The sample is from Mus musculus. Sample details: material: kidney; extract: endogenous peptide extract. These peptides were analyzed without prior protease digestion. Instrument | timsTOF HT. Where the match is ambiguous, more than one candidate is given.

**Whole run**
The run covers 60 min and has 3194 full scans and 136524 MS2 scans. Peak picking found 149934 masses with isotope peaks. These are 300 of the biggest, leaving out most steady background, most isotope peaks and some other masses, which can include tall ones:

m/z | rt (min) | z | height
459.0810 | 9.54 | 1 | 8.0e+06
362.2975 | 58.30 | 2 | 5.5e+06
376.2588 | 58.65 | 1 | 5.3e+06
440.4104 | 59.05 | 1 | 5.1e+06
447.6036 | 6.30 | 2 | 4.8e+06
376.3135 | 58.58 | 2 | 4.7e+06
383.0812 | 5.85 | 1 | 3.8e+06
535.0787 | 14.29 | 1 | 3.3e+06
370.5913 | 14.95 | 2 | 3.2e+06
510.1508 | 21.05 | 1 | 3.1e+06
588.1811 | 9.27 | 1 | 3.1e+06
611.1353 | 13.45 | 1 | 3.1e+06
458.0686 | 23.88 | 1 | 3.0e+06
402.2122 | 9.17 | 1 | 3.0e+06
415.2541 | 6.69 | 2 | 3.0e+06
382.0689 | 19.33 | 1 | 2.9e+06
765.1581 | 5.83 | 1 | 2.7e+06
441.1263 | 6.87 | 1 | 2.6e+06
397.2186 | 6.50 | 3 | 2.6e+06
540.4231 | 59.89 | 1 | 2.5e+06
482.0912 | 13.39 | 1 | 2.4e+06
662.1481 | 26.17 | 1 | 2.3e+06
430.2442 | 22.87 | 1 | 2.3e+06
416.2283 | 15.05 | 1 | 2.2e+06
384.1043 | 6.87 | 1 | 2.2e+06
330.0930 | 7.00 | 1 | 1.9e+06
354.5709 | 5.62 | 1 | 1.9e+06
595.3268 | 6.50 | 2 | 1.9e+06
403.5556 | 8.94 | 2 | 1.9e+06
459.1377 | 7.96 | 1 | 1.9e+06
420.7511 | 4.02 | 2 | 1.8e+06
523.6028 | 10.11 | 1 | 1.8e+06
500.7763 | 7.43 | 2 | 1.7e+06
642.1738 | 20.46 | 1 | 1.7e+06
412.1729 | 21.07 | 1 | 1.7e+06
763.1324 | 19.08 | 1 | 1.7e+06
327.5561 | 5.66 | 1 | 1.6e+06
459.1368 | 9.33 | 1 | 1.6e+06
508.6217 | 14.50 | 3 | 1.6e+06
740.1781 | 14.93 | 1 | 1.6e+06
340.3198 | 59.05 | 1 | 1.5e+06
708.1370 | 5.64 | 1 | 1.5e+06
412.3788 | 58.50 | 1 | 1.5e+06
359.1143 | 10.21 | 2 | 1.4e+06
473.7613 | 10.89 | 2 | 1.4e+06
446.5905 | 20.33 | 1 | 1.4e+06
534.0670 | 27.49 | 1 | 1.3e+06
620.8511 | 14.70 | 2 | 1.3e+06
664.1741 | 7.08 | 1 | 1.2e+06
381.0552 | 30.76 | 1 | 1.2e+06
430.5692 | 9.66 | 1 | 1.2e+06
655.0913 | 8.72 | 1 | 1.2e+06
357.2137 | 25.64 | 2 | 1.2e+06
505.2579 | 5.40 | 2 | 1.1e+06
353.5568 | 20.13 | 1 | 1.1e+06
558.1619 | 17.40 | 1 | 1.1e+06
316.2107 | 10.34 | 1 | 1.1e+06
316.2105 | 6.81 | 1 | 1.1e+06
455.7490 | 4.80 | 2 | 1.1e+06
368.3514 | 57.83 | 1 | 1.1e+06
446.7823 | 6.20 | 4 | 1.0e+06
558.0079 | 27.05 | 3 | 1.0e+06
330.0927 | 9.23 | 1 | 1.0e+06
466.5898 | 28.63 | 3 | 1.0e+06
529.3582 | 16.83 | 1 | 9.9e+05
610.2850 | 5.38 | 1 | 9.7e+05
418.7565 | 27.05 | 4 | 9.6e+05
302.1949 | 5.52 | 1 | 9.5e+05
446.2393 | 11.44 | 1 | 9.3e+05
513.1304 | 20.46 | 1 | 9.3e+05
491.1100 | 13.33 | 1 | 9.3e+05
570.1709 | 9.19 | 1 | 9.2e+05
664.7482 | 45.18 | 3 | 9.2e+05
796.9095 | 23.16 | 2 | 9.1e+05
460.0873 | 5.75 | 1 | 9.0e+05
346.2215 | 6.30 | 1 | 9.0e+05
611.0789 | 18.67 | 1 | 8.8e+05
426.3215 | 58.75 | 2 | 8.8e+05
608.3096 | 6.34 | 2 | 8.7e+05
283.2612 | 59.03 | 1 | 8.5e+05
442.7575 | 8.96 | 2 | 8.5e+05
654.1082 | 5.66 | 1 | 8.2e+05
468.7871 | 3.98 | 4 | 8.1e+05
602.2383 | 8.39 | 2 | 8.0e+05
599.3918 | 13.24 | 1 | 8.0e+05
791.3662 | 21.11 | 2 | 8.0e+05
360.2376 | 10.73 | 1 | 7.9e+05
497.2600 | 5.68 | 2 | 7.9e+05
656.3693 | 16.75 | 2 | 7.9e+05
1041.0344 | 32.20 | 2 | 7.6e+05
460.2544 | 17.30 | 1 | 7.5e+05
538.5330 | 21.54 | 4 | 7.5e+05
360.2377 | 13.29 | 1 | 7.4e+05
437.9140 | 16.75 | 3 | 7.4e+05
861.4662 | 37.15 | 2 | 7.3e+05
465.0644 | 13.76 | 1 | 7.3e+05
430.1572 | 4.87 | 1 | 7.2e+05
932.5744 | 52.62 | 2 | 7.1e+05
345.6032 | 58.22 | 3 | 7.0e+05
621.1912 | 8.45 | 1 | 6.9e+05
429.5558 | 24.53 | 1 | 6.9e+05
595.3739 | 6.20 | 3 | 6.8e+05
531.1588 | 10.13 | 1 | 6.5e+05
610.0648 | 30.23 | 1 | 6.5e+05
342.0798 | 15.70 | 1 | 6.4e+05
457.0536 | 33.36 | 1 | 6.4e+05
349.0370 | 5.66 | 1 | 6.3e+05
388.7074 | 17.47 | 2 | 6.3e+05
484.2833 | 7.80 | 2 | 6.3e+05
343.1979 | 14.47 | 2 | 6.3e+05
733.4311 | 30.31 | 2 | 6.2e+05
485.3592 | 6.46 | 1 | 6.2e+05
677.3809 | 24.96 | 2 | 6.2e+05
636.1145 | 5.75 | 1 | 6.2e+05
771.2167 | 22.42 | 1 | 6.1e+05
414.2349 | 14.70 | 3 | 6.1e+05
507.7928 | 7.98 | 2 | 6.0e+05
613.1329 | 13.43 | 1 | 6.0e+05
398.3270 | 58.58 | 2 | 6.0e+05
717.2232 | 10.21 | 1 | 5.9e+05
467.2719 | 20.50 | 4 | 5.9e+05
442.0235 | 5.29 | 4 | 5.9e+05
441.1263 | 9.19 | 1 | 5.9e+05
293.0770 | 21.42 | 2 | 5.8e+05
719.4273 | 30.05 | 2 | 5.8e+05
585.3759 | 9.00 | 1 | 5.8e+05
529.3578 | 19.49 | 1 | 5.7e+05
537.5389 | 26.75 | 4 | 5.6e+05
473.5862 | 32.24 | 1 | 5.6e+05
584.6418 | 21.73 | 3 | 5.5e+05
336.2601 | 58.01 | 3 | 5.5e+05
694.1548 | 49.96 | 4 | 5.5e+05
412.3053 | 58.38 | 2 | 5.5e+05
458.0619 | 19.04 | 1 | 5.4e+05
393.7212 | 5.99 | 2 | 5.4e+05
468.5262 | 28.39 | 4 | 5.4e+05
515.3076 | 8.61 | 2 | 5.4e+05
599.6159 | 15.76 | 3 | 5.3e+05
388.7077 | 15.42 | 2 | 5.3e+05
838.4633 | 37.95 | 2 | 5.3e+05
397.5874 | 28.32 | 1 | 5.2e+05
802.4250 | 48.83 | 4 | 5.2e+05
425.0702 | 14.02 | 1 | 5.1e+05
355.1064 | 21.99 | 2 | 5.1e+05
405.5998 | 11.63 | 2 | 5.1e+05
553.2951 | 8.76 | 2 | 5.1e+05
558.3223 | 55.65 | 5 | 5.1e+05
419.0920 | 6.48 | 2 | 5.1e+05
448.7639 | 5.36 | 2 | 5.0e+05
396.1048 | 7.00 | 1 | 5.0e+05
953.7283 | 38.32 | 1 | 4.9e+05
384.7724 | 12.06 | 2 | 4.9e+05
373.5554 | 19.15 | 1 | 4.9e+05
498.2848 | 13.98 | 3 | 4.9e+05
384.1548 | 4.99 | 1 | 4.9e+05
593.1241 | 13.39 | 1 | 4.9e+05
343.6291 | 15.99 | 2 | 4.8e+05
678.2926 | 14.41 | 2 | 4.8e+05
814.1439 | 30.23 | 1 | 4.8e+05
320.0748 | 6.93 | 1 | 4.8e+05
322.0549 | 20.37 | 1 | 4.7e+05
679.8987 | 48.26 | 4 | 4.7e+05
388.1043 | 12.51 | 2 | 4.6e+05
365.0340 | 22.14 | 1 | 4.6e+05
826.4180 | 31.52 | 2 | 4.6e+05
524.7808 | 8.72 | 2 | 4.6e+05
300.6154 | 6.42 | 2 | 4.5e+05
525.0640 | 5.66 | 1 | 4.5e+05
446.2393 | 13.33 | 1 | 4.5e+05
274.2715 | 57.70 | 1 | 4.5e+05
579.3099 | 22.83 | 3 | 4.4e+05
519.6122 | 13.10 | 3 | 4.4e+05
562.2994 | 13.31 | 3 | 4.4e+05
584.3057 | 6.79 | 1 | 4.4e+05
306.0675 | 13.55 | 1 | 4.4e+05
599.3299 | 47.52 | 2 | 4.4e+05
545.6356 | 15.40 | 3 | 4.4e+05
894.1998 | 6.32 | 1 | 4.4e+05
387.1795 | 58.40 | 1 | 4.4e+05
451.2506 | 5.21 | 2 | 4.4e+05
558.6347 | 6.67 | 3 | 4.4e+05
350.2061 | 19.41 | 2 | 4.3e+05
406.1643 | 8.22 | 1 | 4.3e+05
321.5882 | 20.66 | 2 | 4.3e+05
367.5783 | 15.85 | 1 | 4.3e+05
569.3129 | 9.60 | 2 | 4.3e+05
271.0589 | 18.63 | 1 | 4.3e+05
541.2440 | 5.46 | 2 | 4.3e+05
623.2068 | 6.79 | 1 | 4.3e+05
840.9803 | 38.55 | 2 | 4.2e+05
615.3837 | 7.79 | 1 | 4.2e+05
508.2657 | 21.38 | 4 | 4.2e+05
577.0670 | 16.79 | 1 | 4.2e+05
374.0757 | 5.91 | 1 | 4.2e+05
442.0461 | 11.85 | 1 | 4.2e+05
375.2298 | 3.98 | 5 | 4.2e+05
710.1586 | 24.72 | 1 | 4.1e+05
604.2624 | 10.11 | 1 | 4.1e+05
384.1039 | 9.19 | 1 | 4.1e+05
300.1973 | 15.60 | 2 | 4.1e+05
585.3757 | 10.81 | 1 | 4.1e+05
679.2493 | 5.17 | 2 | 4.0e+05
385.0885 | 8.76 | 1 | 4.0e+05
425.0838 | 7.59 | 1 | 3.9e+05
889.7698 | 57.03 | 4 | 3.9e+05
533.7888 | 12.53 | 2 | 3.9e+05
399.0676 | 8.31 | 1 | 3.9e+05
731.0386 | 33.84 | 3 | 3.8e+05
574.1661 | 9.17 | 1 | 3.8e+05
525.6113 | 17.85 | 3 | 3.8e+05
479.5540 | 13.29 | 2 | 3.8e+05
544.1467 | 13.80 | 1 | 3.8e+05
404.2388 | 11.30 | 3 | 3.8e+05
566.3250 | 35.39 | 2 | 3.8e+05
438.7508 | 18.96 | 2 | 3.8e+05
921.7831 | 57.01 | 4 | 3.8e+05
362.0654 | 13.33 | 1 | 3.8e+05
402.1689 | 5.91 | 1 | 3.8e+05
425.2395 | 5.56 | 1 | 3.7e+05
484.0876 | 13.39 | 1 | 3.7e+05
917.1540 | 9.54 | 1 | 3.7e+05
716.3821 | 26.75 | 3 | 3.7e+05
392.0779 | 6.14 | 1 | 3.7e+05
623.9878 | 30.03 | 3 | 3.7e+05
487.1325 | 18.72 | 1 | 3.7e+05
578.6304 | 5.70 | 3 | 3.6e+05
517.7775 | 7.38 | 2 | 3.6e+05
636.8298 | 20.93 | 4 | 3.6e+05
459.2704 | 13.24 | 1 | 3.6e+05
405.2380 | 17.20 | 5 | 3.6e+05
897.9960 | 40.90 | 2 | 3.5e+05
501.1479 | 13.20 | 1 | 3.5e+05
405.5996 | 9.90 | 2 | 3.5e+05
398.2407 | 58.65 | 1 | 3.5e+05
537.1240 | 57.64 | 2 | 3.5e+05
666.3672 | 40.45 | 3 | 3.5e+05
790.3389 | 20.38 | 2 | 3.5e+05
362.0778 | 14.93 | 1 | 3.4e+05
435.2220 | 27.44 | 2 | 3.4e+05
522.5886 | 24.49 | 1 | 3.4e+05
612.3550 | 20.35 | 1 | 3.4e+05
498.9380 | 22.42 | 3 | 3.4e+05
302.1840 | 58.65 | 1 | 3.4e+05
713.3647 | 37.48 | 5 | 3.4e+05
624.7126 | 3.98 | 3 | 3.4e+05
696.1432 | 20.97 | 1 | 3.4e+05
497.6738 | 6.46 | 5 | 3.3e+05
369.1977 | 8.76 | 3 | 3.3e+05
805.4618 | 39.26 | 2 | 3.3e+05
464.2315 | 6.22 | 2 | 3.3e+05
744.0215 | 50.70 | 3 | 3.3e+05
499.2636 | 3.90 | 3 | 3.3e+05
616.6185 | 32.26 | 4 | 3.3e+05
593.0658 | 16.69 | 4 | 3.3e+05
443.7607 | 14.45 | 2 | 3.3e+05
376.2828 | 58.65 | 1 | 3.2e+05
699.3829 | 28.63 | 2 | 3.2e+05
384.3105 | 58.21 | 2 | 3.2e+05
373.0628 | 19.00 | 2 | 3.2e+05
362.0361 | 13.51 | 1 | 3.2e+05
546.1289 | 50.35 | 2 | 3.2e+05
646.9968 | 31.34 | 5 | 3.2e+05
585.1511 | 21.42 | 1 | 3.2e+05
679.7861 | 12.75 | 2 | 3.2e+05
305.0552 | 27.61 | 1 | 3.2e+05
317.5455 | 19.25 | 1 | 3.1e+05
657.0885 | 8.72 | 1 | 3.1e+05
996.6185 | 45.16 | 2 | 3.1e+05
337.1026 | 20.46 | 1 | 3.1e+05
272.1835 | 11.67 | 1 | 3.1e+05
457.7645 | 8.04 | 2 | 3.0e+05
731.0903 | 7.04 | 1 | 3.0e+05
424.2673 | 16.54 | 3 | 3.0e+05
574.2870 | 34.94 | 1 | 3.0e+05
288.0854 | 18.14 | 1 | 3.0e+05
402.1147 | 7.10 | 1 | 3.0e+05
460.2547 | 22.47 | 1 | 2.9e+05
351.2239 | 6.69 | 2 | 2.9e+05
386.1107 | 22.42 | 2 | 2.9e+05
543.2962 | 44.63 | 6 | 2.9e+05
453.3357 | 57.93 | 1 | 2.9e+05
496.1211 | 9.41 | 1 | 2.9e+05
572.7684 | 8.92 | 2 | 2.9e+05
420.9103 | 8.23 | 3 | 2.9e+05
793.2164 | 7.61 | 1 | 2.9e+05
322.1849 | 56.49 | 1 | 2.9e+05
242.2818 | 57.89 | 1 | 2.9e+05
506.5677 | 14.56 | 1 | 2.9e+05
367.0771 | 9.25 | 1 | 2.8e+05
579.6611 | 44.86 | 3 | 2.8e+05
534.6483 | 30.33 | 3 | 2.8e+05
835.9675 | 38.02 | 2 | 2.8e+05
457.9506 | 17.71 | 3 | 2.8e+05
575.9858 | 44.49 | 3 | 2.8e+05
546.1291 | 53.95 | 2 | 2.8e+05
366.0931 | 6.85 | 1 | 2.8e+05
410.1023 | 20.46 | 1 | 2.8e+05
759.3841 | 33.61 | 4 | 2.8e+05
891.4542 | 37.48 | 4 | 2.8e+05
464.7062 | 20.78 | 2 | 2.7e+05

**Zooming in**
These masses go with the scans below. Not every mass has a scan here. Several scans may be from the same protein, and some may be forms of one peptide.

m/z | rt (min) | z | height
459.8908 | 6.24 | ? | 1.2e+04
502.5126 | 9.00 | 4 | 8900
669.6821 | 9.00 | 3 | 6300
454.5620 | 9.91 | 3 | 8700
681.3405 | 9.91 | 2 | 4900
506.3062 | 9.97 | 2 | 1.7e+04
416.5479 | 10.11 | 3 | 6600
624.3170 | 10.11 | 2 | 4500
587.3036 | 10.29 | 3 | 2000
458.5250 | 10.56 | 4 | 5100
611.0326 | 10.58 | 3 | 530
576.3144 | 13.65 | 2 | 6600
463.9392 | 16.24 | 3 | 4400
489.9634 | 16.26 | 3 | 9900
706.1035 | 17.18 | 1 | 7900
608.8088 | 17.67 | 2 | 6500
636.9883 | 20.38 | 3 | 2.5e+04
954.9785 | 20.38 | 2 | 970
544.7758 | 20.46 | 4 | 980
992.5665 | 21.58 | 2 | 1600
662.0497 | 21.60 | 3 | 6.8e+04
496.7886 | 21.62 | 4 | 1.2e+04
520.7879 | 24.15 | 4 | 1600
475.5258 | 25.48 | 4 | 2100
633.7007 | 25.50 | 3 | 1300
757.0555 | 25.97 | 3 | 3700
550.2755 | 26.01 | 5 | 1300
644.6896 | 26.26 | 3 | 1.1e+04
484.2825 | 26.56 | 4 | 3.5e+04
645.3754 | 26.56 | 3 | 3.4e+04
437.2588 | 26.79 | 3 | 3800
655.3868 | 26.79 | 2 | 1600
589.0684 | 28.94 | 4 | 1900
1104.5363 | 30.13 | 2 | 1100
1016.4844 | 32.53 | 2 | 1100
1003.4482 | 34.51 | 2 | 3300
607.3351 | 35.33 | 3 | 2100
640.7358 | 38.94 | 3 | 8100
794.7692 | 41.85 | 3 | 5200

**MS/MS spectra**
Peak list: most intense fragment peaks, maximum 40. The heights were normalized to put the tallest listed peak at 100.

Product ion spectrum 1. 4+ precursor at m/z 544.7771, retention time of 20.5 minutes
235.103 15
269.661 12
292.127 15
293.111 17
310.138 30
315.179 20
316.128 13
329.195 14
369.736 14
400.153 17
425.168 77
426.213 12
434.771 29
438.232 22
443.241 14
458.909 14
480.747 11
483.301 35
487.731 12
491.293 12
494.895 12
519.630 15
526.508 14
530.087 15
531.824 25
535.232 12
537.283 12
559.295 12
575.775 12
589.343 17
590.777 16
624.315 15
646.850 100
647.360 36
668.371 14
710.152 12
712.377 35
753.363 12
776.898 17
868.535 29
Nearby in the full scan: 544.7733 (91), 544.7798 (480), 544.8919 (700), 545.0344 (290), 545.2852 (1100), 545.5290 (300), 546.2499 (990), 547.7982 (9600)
Top hit: KRKVEINPPDDMEWKQY
Confidence: almost certain
Fragment annotation: b11++ = 646.85, PPDD internal = 425.17, b8++ = 483.30, b12++ = 712.38, y2 = 310.14, b7++ = 434.77, b7 = 868.54, b9++ = 531.82, y3 = 438.23, WK internal = 315.18, y2-NH3 = 293.11, b10++ = 589.34, b13++ = 776.90, y2-H2O = 292.13, y4 = 624.32, WKQ internal = 443.24, EW internal = 316.13, y5 = 753.36

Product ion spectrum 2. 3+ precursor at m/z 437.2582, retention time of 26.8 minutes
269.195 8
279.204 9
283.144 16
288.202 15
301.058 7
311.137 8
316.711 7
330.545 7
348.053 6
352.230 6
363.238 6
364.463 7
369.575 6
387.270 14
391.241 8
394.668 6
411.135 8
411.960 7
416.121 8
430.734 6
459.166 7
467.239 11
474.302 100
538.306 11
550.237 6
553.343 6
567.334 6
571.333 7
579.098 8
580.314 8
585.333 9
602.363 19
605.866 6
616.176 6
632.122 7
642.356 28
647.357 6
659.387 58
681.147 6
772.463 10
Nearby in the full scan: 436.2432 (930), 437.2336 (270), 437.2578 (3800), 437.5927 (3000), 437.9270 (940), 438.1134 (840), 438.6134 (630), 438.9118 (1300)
Top hit: VKYFLGQSVLR
Confidence: almost certain
Fragment annotation: y4 = 474.30, y6 = 659.39, y6-NH3 = 642.36, y5 = 602.36, YF-CO internal = 283.14, y2 = 288.20, y3 = 387.27, b4 = 538.31, y7 = 772.46, y5-NH3 = 585.33, b3 = 391.24, YF internal = 311.14, a3 = 363.24

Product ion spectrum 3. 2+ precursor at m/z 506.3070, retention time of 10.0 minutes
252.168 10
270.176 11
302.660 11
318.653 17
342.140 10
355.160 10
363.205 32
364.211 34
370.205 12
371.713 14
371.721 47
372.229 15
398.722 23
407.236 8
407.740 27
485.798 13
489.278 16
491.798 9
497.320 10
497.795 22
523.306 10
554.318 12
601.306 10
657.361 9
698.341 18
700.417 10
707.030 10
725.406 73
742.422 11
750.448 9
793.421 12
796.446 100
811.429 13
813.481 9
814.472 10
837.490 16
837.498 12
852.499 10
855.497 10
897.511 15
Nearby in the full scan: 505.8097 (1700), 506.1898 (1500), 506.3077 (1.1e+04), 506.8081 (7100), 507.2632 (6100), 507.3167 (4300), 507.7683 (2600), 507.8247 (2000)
Top hit: VVAPRLNSR
Confidence: almost certain
Fragment annotation: y7-NH3 = 796.45, y6-NH3 = 725.41, y6++ = 371.72, y6-NH3++ = 363.21, y7-NH3++ = 398.72, parent-NH3++ = 497.80, y4 = 489.28, b8 = 837.50, y6 = 742.42, b3 = 270.18, b3-H2O = 252.17, y7 = 813.48, b7 = 750.45, y7++ = 407.24

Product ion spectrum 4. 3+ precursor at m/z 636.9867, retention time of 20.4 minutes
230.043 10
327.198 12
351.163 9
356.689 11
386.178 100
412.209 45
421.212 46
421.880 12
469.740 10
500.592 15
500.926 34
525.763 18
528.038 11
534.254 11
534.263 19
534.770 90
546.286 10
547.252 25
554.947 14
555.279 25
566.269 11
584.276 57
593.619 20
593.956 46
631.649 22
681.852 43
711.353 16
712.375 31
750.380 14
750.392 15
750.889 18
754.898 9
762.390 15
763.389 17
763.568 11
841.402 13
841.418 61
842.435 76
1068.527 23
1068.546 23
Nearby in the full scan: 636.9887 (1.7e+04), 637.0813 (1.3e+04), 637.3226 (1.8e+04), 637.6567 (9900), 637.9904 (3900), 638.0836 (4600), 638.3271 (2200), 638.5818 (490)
Top hit: RGGDPTKEPEPVVHYDI
Confidence: almost certain
Fragment annotation: b4 = 386.18, y9++ = 534.77, y7 = 842.44, b8 = 841.42, b6 = 584.28, b8++ = 421.21, b8-H2O++ = 412.21, b13++ = 681.85, b7 = 712.38, y4 = 547.25, y9 = 1068.53, b10++ = 534.26, b14++ M+1 = 750.89, y9-H2O++ = 525.76, y13++ = 762.39, b14++ = 750.38, b6-H2O = 566.27, b7++ = 356.69, b9++ = 469.74

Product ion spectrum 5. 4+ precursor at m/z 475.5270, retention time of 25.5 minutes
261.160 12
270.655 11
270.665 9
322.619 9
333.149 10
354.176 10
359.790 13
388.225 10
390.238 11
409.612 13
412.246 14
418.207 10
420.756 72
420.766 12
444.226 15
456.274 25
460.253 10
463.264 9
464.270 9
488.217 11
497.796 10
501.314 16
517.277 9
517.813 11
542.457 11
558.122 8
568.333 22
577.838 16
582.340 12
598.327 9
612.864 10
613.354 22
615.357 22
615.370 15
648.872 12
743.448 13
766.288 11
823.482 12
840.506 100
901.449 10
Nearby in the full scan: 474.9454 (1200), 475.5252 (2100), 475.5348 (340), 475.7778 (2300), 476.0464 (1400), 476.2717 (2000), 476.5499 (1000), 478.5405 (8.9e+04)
Top hit: LTKNFAAELAPKNIRVN
Confidence: highly likely
Fragment annotation: y7 = 840.51, y7++ = 420.76, y8++ = 456.27, y5 = 615.36, y10-H2O++ = 568.33, y4 = 501.31, y7-NH3++ = 412.25, y6 = 743.45, y7-NH3 = 823.48, y5-NH3 = 598.33

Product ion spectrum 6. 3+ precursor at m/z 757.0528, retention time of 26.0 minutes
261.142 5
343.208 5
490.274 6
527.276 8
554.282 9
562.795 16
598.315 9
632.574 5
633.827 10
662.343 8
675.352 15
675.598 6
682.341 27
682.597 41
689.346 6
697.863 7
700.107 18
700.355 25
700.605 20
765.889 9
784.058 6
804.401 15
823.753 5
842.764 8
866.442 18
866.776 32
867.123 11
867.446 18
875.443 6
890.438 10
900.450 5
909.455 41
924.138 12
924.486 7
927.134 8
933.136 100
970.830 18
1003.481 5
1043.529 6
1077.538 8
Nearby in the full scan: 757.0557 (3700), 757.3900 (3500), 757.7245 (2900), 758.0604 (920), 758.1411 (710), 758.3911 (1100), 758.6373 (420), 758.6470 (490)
Top hit: SNPAVRTAAANAAAGAAENAFRAP
Confidence: highly likely
Fragment annotation: b12++ = 562.80, y6 = 675.35, y7 = 804.40, b14++ = 633.83, b20++ = 890.44, b13++ = 598.32, b12-NH3++ = 554.28, b15++ = 662.34, b11++ = 527.28, b23++ = 1077.54, b16++ = 697.86, y4 = 490.27, y8 = 875.44, b16-NH3++ = 689.35, y3 = 343.21, y10 = 1003.48

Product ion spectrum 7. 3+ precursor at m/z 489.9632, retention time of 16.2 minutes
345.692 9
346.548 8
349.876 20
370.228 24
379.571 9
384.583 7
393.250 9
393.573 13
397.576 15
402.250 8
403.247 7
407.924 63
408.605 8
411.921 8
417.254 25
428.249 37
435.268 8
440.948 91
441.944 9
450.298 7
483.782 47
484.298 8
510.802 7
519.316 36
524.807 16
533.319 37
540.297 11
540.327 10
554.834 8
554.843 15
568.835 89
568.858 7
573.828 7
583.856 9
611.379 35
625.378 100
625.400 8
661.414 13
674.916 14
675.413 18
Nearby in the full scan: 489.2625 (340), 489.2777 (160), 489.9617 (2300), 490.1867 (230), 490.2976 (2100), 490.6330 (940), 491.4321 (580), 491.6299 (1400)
Top hit: RRNPLSNKVALVT
Confidence: highly likely
Fragment annotation: b11++ = 625.38, b10++ = 568.84, b8++ = 483.78, b9++ = 533.32, b12++ M+1 = 675.41, b9-NH3++ = 524.81, b12++ = 674.92, y4 = 403.25

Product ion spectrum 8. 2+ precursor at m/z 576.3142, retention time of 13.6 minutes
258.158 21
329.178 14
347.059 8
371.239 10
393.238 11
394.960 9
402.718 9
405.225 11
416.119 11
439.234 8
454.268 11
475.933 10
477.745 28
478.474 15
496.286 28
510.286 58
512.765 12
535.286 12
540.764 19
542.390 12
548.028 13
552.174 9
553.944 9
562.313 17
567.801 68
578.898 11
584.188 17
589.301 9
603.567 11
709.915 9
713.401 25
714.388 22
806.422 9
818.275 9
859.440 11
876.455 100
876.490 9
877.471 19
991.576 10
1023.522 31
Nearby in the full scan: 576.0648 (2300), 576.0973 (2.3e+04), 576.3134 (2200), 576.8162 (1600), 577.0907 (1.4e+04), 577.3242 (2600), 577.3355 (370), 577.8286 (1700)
Top hit: KFYVREPVN
Confidence: highly likely
Fragment annotation: y7 = 876.46, parent-NH3++ = 567.80, b8++ = 510.29, y8 = 1023.52, b2-H2O = 258.16, y3 = 329.18, b6-NH3 = 806.42, b3 = 439.23

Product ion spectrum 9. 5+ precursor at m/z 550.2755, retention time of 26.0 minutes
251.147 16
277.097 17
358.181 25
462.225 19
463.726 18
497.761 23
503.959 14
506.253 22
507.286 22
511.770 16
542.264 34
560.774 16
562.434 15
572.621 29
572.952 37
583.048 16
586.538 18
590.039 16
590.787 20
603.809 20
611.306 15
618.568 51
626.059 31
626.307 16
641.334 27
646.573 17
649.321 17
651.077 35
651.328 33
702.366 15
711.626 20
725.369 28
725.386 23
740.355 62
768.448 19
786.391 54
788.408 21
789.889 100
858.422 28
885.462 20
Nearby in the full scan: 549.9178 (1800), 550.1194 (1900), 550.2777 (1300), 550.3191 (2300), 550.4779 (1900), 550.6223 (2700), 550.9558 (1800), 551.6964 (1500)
Top hit: LQTPQM[+15.9949]AVLEEPPQHFVHQSAKES
Confidence: about even
Fragment annotation: b7 = 786.39, b15++ = 858.42, b8 = 885.46, y6 = 649.32

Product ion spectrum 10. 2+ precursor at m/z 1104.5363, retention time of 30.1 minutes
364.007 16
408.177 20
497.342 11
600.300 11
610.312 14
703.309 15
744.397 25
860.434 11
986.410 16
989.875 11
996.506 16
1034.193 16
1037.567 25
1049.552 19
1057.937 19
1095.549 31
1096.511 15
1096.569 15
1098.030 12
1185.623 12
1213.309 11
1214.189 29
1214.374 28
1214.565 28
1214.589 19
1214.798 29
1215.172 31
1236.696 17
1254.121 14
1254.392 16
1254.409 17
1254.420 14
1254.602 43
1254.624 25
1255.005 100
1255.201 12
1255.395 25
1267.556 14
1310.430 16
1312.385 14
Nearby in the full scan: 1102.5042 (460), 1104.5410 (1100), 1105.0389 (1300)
Top hit: SEDASYINGETVVVGGGTPSRL
Confidence: about even
Not ruled out: GFYWNGVAVFPEPPPDGVYP (less likely)
The fragments do not clearly separate these candidates.
Fragment annotation for the first candidate: parent-H2O++ = 1095.55, y8 = 744.40, y20++ = 996.51

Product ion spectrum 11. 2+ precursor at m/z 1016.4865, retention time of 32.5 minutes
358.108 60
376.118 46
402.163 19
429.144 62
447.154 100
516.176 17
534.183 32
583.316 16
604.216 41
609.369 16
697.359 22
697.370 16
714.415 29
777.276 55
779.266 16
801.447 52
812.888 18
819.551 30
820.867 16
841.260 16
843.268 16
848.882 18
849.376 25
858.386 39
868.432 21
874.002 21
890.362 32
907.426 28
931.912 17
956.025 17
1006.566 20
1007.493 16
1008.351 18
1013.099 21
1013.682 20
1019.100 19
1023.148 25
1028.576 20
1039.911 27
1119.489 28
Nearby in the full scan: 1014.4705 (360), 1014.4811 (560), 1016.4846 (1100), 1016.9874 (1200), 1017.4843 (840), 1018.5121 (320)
Top hit: [+42.0106]-MDSASQDINLNSPNKGVLS
Confidence: almost certain
Fragment annotation: b4 = 447.15, b4-H2O = 429.14, b3-H2O = 358.11, b7 = 777.28, y8 = 801.45, b3 = 376.12, b5 = 534.18, b8 = 890.36, y7 = 714.42, b17++ = 907.43, b16-NH3++ = 849.38, y10 = 1028.58, ASQD internal = 402.16, b16-H2O++ = 848.88, b5-H2O = 516.18, PNKGVL internal = 609.37, parent-H2O++ = 1007.49, b15-NH3++ = 820.87

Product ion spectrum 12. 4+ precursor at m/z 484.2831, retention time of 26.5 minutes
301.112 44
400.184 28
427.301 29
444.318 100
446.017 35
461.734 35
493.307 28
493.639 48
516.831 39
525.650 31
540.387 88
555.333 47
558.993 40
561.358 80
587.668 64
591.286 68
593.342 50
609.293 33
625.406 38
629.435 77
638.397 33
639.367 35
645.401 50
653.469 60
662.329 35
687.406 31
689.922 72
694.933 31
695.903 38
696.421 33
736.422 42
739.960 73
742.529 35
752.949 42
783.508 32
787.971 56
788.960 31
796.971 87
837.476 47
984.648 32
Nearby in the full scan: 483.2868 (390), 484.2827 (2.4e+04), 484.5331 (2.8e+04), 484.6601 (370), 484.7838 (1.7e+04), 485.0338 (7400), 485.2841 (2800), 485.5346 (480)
Top hit: GVNADVEKHLELGKKLLA
Confidence: almost certain
Fragment annotation: y4 = 444.32, y14++ = 796.97, y10++ = 561.36, y6 = 629.44, y12++ = 689.92, y14-H2O++ = 787.97, y16+++ = 593.34, y13+++ M+1 = 493.64, y15+++ = 555.33, NAD internal = 301.11, y11++ = 625.41, y7 = 742.53, y9 = 984.65, LGKK internal = 427.30, VNAD internal = 400.18, y13+++ = 493.31

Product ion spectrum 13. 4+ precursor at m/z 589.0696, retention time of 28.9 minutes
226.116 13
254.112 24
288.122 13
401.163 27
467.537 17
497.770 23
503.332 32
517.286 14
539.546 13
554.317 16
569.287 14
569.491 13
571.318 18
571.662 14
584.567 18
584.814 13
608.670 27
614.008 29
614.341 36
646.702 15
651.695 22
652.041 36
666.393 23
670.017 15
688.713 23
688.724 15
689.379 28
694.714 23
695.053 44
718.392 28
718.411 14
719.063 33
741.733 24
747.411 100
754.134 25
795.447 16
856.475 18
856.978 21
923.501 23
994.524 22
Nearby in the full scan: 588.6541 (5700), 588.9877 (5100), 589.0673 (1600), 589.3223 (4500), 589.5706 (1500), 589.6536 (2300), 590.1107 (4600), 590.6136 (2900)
Top hit: [+42.0106]-ASAELQGKYQKLAQEYSKLR
Confidence: almost certain
Fragment annotation: y19+++ = 747.41, y17+++ M+1 = 695.05, y15+++ M+1 = 614.34, y4 = 503.33, y15+++ = 614.01, y18+++ = 718.39, b4 = 401.16, b3-H2O = 254.11, y5 = 666.39, y8++ = 497.77, y17+++ = 694.71, y7 = 923.50, y16+++ = 651.70, y8 = 994.52, y14++ M+1 = 856.98, y14+++ = 571.32, y14++ = 856.48, parent-H2O++++ = 584.57, y9++ = 554.32, y6 = 795.45, parent-NH3++++ = 584.81

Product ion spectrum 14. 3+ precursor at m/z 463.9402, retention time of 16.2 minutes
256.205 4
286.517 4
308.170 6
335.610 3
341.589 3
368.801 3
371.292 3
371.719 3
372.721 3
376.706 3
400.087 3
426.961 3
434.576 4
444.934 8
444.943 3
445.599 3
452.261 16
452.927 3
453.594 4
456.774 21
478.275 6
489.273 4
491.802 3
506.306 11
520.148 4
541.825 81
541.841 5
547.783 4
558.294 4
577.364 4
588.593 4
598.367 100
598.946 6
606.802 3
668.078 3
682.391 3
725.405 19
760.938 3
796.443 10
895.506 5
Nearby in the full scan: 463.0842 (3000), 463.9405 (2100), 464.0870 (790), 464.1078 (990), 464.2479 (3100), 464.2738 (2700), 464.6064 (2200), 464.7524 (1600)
Top hit: GHLAVVAPRLNSR
Confidence: almost certain
Fragment annotation: y11++ = 598.37, y10++ = 541.83, y8++ = 456.77, y6-NH3 = 725.41, y9++ = 506.31, y7-NH3 = 796.44, y12+++ = 444.93, b3 = 308.17, b5 = 478.28, y8-NH3 = 895.51, y4 = 489.27, y6++ = 371.72

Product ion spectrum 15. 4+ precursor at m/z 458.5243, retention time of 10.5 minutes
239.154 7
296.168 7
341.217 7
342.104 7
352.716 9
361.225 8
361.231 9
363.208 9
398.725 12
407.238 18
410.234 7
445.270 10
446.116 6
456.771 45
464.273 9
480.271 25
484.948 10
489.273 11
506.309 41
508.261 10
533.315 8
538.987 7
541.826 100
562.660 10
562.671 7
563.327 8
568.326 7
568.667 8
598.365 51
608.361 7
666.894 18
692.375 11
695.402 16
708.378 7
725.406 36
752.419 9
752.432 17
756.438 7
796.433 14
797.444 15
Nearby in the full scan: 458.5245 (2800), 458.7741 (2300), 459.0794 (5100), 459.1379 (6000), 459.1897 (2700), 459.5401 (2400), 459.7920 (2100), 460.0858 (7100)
Compared with scan 14, this peptide measures about 441.27 Da heavier. Shared peaks include that scan's y4, y8++, y9++, y10++ and y11++.
Top hit: KAKNGHLAVVAPRLNSR
Confidence: almost certain
Fragment annotation: y10++ = 541.83, y11++ = 598.37, y8++ = 456.77, y9++ = 506.31, y6-NH3 = 725.41, y12++ = 666.89, y7++ = 407.24, y14++ = 752.43, y13++ = 695.40, y7-NH3 = 796.43, y7-NH3++ = 398.73, y4 = 489.27, y6-NH3++ = 363.21, y10-NH3++ = 533.32, y16+++ = 568.33, AVVA internal = 341.22

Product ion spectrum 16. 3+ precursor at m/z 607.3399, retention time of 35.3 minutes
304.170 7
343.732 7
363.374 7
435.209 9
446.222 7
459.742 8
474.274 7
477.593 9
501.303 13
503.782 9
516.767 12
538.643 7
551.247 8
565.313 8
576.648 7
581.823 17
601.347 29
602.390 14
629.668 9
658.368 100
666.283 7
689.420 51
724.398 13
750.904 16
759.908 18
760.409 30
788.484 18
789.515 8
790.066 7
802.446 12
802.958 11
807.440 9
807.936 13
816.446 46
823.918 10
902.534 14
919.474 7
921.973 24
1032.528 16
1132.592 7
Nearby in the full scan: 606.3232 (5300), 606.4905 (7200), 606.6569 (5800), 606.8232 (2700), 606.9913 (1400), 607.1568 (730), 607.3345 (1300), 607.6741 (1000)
Top hit: RFPSLGPYNVSKTALLG
Confidence: almost certain
Fragment annotation: b6 = 658.37, y7 = 689.42, b15++ = 816.45, b14++ M+1 = 760.41, b5 = 601.35, b14++ = 759.91, y8 = 788.48, y11++ = 581.82, b14-H2O++ = 750.90, b9 = 1032.53, y6 = 602.39, y9 = 902.53, b13++ = 724.40, b15-NH3++ = 807.94, b9++ = 516.77, b15-H2O++ = 807.44, b8++ = 459.74

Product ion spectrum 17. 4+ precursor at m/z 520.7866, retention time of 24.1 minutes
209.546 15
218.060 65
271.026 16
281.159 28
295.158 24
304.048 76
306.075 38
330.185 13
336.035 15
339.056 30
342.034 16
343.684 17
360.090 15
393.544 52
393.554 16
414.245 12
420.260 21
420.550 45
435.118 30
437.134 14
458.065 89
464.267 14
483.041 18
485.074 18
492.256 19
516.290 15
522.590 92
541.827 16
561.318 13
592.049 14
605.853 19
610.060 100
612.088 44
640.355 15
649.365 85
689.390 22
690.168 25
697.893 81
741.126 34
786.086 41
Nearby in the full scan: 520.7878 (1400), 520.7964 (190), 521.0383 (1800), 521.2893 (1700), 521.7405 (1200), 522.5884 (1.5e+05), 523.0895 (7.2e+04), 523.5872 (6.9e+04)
Top hit: FSRTPPPSEELLARGGPLR
Confidence: highly likely
Fragment annotation: y12++ = 649.37, y13++ = 697.89, b5++ = 295.16, y8++ = 420.26, y11++ = 605.85, b4 = 492.26, b6++ = 343.68, parent-H2O++++ = 516.29, y12-H2O++ = 640.36

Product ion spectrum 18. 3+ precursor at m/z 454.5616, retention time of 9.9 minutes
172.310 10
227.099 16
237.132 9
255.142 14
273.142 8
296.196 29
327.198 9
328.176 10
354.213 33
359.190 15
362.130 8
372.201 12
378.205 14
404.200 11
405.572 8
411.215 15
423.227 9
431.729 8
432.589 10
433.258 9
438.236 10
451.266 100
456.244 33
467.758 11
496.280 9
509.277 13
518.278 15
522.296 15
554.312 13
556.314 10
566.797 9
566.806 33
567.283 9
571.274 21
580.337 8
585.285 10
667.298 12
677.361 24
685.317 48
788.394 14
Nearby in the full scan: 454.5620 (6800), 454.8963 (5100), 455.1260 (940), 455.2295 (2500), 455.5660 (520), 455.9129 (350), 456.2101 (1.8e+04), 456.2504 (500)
Top hit: GGDPTKEPEPVVH
Confidence: almost certain
Fragment annotation: y4 = 451.27, b7 = 685.32, PTKE internal = 456.24, y10++ = 566.81, y3 = 354.21, PVV internal = 296.20, y6 = 677.36, TKE internal = 359.19, PEPVV internal = 522.30, y9++ = 518.28, y2 = 255.14, y7-H2O = 788.39, y10+++ = 378.21, y9-H2O++ = 509.28, b7-H2O = 667.30, y8++ = 467.76, y4-H2O = 433.26, y2-H2O = 237.13, PEPV internal = 423.23

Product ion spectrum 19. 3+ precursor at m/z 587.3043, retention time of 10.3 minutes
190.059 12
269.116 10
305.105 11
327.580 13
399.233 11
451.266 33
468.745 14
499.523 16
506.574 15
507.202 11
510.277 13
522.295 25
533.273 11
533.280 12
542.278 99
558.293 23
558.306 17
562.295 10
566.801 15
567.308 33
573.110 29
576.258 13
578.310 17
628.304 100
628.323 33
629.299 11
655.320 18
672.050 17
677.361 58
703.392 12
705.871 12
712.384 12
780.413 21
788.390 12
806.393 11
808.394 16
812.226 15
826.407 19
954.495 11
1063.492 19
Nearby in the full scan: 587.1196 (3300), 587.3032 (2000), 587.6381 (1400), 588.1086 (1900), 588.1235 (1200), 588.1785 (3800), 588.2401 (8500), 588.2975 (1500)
Relative to scan 18, the neutral mass is about 398.23 Da heavier. Shared peaks include scan 18's y4, y6 and y10++.
Top hit: LERGGDPTKEPEPVVH
Confidence: highly likely
Fragment annotation: b6 = 628.30, b10++ = 542.28, y6 = 677.36, y4 = 451.27, PEPVV internal = 522.30, y10-NH3++ = 558.29, b8 = 826.41, b12++ = 655.32, b8-H2O = 808.39, y10++ = 566.80, b9-H2O++ = 468.75, y7-H2O = 788.39, b9 = 954.50, b10-H2O++ = 533.27, y7 = 806.39, b3 = 399.23, y5-H2O = 562.30

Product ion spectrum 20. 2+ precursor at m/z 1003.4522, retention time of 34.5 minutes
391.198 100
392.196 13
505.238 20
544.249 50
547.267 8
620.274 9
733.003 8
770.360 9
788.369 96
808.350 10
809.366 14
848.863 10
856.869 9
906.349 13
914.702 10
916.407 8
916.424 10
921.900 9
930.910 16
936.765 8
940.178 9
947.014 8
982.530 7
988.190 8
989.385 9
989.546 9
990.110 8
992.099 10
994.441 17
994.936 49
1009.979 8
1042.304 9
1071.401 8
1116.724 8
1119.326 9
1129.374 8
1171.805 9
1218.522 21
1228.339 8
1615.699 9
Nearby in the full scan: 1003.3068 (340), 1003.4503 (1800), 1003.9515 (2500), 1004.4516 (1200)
Top hit: RDTGNPFPDSGELDNPFQ
Confidence: highly likely
Fragment annotation: y3 = 391.20, b7 = 788.37, b5 = 544.25, parent-NH3++ = 994.94, y11 = 1218.52, y4 = 505.24, parent-H2O++ = 994.44, b15++ = 808.35, y5 = 620.27, b7-H2O = 770.36, b15 = 1615.70, b16++ = 856.87, b17-NH3++ = 921.90

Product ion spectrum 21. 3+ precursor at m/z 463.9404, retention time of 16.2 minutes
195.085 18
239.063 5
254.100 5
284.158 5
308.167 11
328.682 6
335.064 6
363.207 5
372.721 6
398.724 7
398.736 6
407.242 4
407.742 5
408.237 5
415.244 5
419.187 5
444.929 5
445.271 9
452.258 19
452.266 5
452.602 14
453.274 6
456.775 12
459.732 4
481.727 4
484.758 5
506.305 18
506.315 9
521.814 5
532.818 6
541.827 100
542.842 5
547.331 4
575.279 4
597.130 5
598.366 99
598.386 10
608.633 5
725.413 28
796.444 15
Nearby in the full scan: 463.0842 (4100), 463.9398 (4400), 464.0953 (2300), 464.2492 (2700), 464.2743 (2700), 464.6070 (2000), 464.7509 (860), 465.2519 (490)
The same precursor as scan 14 and at about the same time. Recurring here: that scan's b3, y8++, y9++, y10++ and y11++.
Top hit: GHLAVVAPRLNSR
Confidence: highly likely
Fragment annotation: y10++ = 541.83, y11++ = 598.37, y6-NH3 = 725.41, b2 = 195.09, y9++ = 506.31, y7-NH3 = 796.44, y8++ = 456.78, b3 = 308.17, y7-NH3++ = 398.72, y10-H2O++ = 532.82, y6-NH3++ = 363.21, y7++ = 407.24

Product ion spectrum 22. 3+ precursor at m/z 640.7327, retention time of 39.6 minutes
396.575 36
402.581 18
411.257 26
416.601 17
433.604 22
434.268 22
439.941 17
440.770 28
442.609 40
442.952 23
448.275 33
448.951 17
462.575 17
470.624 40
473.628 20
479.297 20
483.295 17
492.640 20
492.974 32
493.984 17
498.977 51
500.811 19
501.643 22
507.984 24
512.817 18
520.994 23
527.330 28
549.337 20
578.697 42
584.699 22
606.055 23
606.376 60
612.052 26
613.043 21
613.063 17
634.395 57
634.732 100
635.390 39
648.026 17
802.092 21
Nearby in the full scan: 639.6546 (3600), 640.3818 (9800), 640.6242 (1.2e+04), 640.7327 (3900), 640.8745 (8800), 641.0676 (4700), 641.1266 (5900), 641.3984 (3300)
Top hit: RRHRHRIVRPALKGPA
Confidence: about even
Fragment annotation: parent-H2O+++ = 634.73, b4 = 606.38, b9++ = 634.40

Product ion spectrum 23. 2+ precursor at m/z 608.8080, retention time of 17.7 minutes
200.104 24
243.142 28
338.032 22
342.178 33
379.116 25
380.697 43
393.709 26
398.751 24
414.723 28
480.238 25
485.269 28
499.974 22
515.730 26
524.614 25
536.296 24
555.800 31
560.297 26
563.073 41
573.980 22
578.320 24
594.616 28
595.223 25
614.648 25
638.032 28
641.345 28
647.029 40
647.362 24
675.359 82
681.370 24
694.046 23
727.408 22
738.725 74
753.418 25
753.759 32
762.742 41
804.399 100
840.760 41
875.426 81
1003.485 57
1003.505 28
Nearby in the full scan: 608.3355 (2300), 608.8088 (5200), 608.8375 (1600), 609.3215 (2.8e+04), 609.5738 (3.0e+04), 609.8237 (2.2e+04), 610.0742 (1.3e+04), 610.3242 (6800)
Against scan 6, this peptide measures about 1052.54 Da lighter. Shared peaks include that scan's y6, y7 and y8.
Top hit: AAAGAAENAFRAP
Confidence: highly likely
Fragment annotation: y7 = 804.40, y6 = 675.36, y8 = 875.43, b5 = 342.18, y10 = 1003.51, AAG internal = 200.10

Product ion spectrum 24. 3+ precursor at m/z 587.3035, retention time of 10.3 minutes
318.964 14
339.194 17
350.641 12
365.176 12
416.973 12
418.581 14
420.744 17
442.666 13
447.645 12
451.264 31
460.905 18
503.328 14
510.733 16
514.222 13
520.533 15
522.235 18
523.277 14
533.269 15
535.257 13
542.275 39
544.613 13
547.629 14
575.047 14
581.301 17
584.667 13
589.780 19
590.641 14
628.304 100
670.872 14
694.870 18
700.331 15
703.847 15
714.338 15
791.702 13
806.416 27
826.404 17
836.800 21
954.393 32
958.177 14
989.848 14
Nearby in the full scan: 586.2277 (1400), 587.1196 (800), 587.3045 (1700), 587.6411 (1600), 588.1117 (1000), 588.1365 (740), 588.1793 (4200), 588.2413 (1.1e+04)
Same precursor as scan 19 and at about the same time. Shared peaks include scan 19's b6, b8, b10++ and y4.
Top hit: LERGGDPTKEPEPVVH
Confidence: highly likely
Fragment annotation: b6 = 628.30, b10++ = 542.28, y4 = 451.26, parent-H2O+++ = 581.30, b8 = 826.40, b10-H2O++ = 533.27, b13++ = 703.85

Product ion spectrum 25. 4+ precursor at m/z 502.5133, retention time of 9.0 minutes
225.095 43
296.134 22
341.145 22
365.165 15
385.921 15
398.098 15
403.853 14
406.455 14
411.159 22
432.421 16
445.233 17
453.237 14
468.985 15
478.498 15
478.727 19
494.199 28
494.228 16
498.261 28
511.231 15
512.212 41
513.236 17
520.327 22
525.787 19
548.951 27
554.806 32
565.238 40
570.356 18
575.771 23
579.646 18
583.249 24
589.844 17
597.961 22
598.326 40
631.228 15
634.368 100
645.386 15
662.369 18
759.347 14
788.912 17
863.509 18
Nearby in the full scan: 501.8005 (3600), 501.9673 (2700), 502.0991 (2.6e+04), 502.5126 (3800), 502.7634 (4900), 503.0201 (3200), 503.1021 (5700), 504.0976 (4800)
Top hit: SHADTATKSGSTTKNRFVV
Confidence: almost certain
Fragment annotation: y5 = 634.37, b2 = 225.10, b5 = 512.21, y11++ = 598.33, b6-H2O = 565.24, y10++ = 554.81, b5-H2O = 494.20, parent-NH3++++ = 498.26, b6 = 583.25, b3 = 296.13, b4 = 411.16, y4 = 520.33, b10++ = 478.73, y12++ = 662.37, y7 = 863.51, b11-H2O++ = 513.24

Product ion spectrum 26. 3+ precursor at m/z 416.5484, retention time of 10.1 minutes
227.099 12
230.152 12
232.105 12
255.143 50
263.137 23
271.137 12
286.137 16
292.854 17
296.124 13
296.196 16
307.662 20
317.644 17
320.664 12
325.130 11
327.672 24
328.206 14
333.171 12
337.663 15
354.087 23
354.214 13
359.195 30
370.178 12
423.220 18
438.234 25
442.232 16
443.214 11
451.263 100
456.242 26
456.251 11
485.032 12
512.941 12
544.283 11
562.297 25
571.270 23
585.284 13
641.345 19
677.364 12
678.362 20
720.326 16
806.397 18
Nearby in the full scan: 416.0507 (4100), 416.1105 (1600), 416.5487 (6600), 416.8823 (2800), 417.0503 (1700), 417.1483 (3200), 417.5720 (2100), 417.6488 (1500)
Compared with scan 18, this peptide measures about 114.04 Da lighter. Recurring here: scan 18's y2, y3, y4 and y6. Moved by the same mass: that scan's b7 to 571.27 (b5 here).
Top hit: DPTKEPEPVVH
Confidence: almost certain
Fragment annotation: y4 = 451.26, y2 = 255.14, PTKE internal = 456.24, y5-H2O = 562.30, b5 = 571.27, PEPV internal = 423.22, y7 = 806.40, b4 = 442.23, b5++ = 286.14, PVV internal = 296.20, y3 = 354.21, b3-H2O = 296.12, y6 = 677.36

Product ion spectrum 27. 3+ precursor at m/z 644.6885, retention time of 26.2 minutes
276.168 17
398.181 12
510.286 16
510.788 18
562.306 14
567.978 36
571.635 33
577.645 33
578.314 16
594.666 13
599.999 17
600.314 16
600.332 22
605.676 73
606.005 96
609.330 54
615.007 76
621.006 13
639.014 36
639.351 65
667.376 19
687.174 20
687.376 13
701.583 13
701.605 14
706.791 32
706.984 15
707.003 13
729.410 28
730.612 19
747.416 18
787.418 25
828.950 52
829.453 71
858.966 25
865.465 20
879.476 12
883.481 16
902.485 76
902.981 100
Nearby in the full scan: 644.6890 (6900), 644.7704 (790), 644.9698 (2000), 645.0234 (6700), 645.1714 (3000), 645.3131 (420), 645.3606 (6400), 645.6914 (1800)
Top hit: KFYVREPVNAKPNWLA
Confidence: highly likely
Fragment annotation: y15++ M+1 = 902.98, y15++ = 902.49, y14++ M+1 = 829.45, parent-NH3+++ M+1 = 639.35, y14++ = 828.95, parent-NH3+++ = 639.01, b14++ = 865.47, y13++ = 747.42, b8++ M+1 = 510.79, b2 = 276.17, b8++ = 510.29, y5 = 600.31

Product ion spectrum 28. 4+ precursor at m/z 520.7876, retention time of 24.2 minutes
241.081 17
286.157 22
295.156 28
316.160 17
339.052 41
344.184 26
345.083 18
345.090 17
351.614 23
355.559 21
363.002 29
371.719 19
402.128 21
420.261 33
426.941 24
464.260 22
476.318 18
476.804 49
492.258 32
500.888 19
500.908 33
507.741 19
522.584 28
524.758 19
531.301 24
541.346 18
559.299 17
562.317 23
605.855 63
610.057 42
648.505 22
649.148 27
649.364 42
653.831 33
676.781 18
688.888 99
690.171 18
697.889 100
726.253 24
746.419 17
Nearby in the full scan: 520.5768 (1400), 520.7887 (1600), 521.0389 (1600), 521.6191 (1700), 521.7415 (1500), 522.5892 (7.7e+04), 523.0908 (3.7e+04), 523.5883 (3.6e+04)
The same precursor as scan 17 and at about the same time. The peaks in common include scan 17's b4, b5++, y8++, y11++, y12++ and y13++.
Top hit: FSRTPPPSEELLARGGPLR
Confidence: highly likely
Fragment annotation: y13++ = 697.89, y13-H2O++ = 688.89, y11++ = 605.86, y9++ = 476.80, y12++ = 649.36, y8++ = 420.26, b4 = 492.26, b5++ = 295.16, a4 = 464.26, b5-H2O++ = 286.16, y14++ = 746.42

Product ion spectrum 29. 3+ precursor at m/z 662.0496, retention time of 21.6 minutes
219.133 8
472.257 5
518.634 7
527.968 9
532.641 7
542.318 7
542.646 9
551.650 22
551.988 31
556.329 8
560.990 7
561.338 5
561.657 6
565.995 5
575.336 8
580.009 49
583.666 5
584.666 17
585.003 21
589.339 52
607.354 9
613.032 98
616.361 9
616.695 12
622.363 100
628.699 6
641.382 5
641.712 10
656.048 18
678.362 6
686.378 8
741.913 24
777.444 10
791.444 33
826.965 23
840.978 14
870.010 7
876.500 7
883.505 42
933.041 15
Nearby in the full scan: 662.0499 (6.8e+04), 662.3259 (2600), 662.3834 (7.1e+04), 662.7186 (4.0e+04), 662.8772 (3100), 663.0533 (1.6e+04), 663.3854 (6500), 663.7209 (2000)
Against scan 7, the neutral mass is about 516.26 Da heavier. Shifted by that mass, divided by the ion's charge: that scan's b8++ to 741.91 (b14++ here), b9++ to 791.44 (b15++ here), b10++ to 826.97 (b16++ here), b11++ to 883.51 (b17++ here), b12++ to 933.04 (b18++ here).
Top hit: ASSGLTRRNPLSNKVALVT
Confidence: highly likely
Fragment annotation: b17++ = 883.51, b15++ = 791.44, b14++ = 741.91, b16++ = 826.97, parent-H2O+++ = 656.05, b18++ = 933.04, y2 = 219.13, y16++ = 870.01, b9++ = 472.26

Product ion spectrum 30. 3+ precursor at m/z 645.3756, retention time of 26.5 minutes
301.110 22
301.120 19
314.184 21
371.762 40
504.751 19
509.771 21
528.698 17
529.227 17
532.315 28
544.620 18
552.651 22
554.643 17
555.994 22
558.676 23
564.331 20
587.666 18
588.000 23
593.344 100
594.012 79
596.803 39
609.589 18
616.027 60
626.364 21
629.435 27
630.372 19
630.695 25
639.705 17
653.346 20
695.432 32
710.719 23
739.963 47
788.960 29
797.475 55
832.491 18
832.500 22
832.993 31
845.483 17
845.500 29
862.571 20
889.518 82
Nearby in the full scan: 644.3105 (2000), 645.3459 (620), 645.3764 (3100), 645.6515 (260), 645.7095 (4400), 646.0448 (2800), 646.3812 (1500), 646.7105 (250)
Top hit: GVNADVEKHLELGKKLLA
Confidence: about even
Fragment annotation: y16+++ = 593.34, y16++ = 889.52, y7++ = 371.76, b11++ = 596.80, y15++ M+1 = 832.99, y6 = 629.44, y17+++ = 626.36, b12++ = 653.35, y15++ = 832.49, parent-NH3+++ = 639.71

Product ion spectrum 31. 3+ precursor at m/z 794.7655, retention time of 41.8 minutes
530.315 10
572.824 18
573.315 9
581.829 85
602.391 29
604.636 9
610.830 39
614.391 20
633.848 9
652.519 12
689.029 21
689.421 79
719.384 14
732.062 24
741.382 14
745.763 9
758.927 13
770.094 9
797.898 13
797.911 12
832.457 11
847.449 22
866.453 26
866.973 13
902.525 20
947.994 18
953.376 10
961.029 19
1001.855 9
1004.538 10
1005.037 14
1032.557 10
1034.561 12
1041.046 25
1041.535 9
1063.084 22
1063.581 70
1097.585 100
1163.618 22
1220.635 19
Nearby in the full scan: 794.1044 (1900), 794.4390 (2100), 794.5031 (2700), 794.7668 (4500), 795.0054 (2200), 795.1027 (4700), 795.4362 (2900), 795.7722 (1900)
Relative to scan 16, this peptide measures about 562.28 Da heavier. The peaks in common include that scan's y6, y7, y9 and y11++. Shifted by that mass, divided by the ion's charge: that scan's b5 to 1163.62 (b11 here), b6 to 1220.64 (b12 here), b9++ to 797.90 (b15++ here), b14++ to 1041.05 (b20++ here), b15++ to 1097.59 (b21++ here).
Top hit: SVAGFTRFPSLGPYNVSKTALLG
Confidence: almost certain
Fragment annotation: b21++ = 1097.59, y11++ = 581.83, y7 = 689.42, b12++ = 610.83, y6 = 602.39, b8 = 866.45, b20++ = 1041.05, y20++ = 1063.08, b16++ = 847.45, b11 = 1163.62, y9 = 902.53, y18++ = 961.03, b12 = 1220.64, y11-H2O++ = 572.82, b7 = 719.38, b15++ = 797.90, y15++ = 758.93, y19++ = 1034.56, y16++ = 832.46, b11-H2O++ = 573.32

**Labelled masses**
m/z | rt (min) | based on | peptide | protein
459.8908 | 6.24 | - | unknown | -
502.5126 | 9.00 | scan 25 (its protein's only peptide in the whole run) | SHADTATKSGSTTKNRFVV | Eif4e (rests on one peptide)
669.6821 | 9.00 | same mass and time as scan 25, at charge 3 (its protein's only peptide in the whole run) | SHADTATKSGSTTKNRFVV | Eif4e (rests on one peptide)
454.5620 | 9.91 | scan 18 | GGDPTKEPEPVVH | Ndufb8
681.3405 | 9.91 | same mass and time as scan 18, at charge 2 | GGDPTKEPEPVVH | Ndufb8
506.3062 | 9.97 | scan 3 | VVAPRLNSR | Myo1c
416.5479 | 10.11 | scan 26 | DPTKEPEPVVH | Ndufb8
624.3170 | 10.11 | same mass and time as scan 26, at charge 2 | DPTKEPEPVVH | Ndufb8
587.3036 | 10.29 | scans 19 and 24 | LERGGDPTKEPEPVVH | Ndufb8
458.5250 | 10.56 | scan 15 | KAKNGHLAVVAPRLNSR | Myo1c
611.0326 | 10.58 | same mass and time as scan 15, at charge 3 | KAKNGHLAVVAPRLNSR | Myo1c
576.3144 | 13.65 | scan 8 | KFYVREPVN | Ndufc1
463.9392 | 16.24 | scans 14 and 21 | GHLAVVAPRLNSR | Myo1c
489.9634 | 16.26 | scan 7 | RRNPLSNKVALVT | Dhrs4
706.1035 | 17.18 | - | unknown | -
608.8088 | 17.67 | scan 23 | AAAGAAENAFRAP | Scamp3
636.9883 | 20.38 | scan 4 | RGGDPTKEPEPVVHYDI | Ndufb8
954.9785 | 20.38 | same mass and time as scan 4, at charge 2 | RGGDPTKEPEPVVHYDI | Ndufb8
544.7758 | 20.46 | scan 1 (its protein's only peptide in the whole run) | KRKVEINPPDDMEWKQY | Sugt1 (rests on one peptide)
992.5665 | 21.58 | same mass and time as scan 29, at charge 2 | ASSGLTRRNPLSNKVALVT | Dhrs4
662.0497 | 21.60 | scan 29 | ASSGLTRRNPLSNKVALVT | Dhrs4
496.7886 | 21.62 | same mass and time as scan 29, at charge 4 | ASSGLTRRNPLSNKVALVT | Dhrs4
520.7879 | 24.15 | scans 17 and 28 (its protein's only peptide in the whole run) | FSRTPPPSEELLARGGPLR | Mtrf1l (rests on one peptide)
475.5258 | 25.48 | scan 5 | LTKNFAAELAPKNIRVN | Dhrs4
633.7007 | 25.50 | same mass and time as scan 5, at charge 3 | LTKNFAAELAPKNIRVN | Dhrs4
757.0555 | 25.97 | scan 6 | SNPAVRTAAANAAAGAAENAFRAP | Scamp3
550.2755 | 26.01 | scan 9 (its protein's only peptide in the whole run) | LQTPQM[+15.9949]AVLEEPPQHFVHQSAKES (uncertain) | Ciroz, if the peptide is right (rests on one peptide)
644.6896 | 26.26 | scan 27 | KFYVREPVNAKPNWLA | Ndufc1
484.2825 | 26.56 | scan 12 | GVNADVEKHLELGKKLLA | Dnajc3
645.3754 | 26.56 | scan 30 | GVNADVEKHLELGKKLLA (uncertain) | Dnajc3, if the peptide is right
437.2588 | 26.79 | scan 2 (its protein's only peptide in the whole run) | VKYFLGQSVLR | Prelid1 (rests on one peptide)
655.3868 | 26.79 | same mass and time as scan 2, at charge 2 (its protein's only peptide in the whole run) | VKYFLGQSVLR | Prelid1 (rests on one peptide)
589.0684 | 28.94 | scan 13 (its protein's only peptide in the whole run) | [+42.0106]-ASAELQGKYQKLAQEYSKLR | Ppp1r21 (rests on one peptide)
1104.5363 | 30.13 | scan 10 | SEDASYINGETVVVGGGTPSRL (uncertain) | Dhrs4, if the peptide is right
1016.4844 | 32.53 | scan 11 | [+42.0106]-MDSASQDINLNSPNKGVLS | Tpd52l2
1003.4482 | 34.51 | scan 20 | RDTGNPFPDSGELDNPFQ | Scamp3
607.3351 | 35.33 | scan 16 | RFPSLGPYNVSKTALLG | Dhrs4
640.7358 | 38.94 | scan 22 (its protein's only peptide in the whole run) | RRHRHRIVRPALKGPA (uncertain) | Igsf10, if the peptide is right (rests on one peptide)
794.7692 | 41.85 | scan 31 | SVAGFTRFPSLGPYNVSKTALLG | Dhrs4

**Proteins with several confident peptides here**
- Scans 3, 14, 15 and 21: 3 peptides of Unconventional myosin-Ic (Myo1c, Q9WTI7). These scans cover residues 1047-1063 of its 1063 residues.
- Scans 4, 18, 19, 24 and 26: 4 peptides of NADH dehydrogenase [ubiquinone] 1 beta subcomplex subunit 8, mitochondrial (Ndufb8, Q9D6J5). These scans cover residues 168-186 of its 186 residues.
- Scans 5, 7, 16, 29 and 31: 5 peptides of Dehydrogenase/reductase SDR family member 4 (Dhrs4, Q99LB2). These scans cover residues 21-39 and 170-209 of its 279 residues. Scan 10 may belong here too.
- Scans 6, 20 and 23: 3 peptides of Secretory carrier-associated membrane protein 3 (Scamp3, O35609). These scans cover residues 5-22 and 326-349 of its 349 residues.
- Scans 8 and 27: 2 peptides of NADH dehydrogenase [ubiquinone] 1 subunit C1, mitochondrial (Ndufc1, Q9CQY9). These scans cover residues 28-43 of its 76 residues.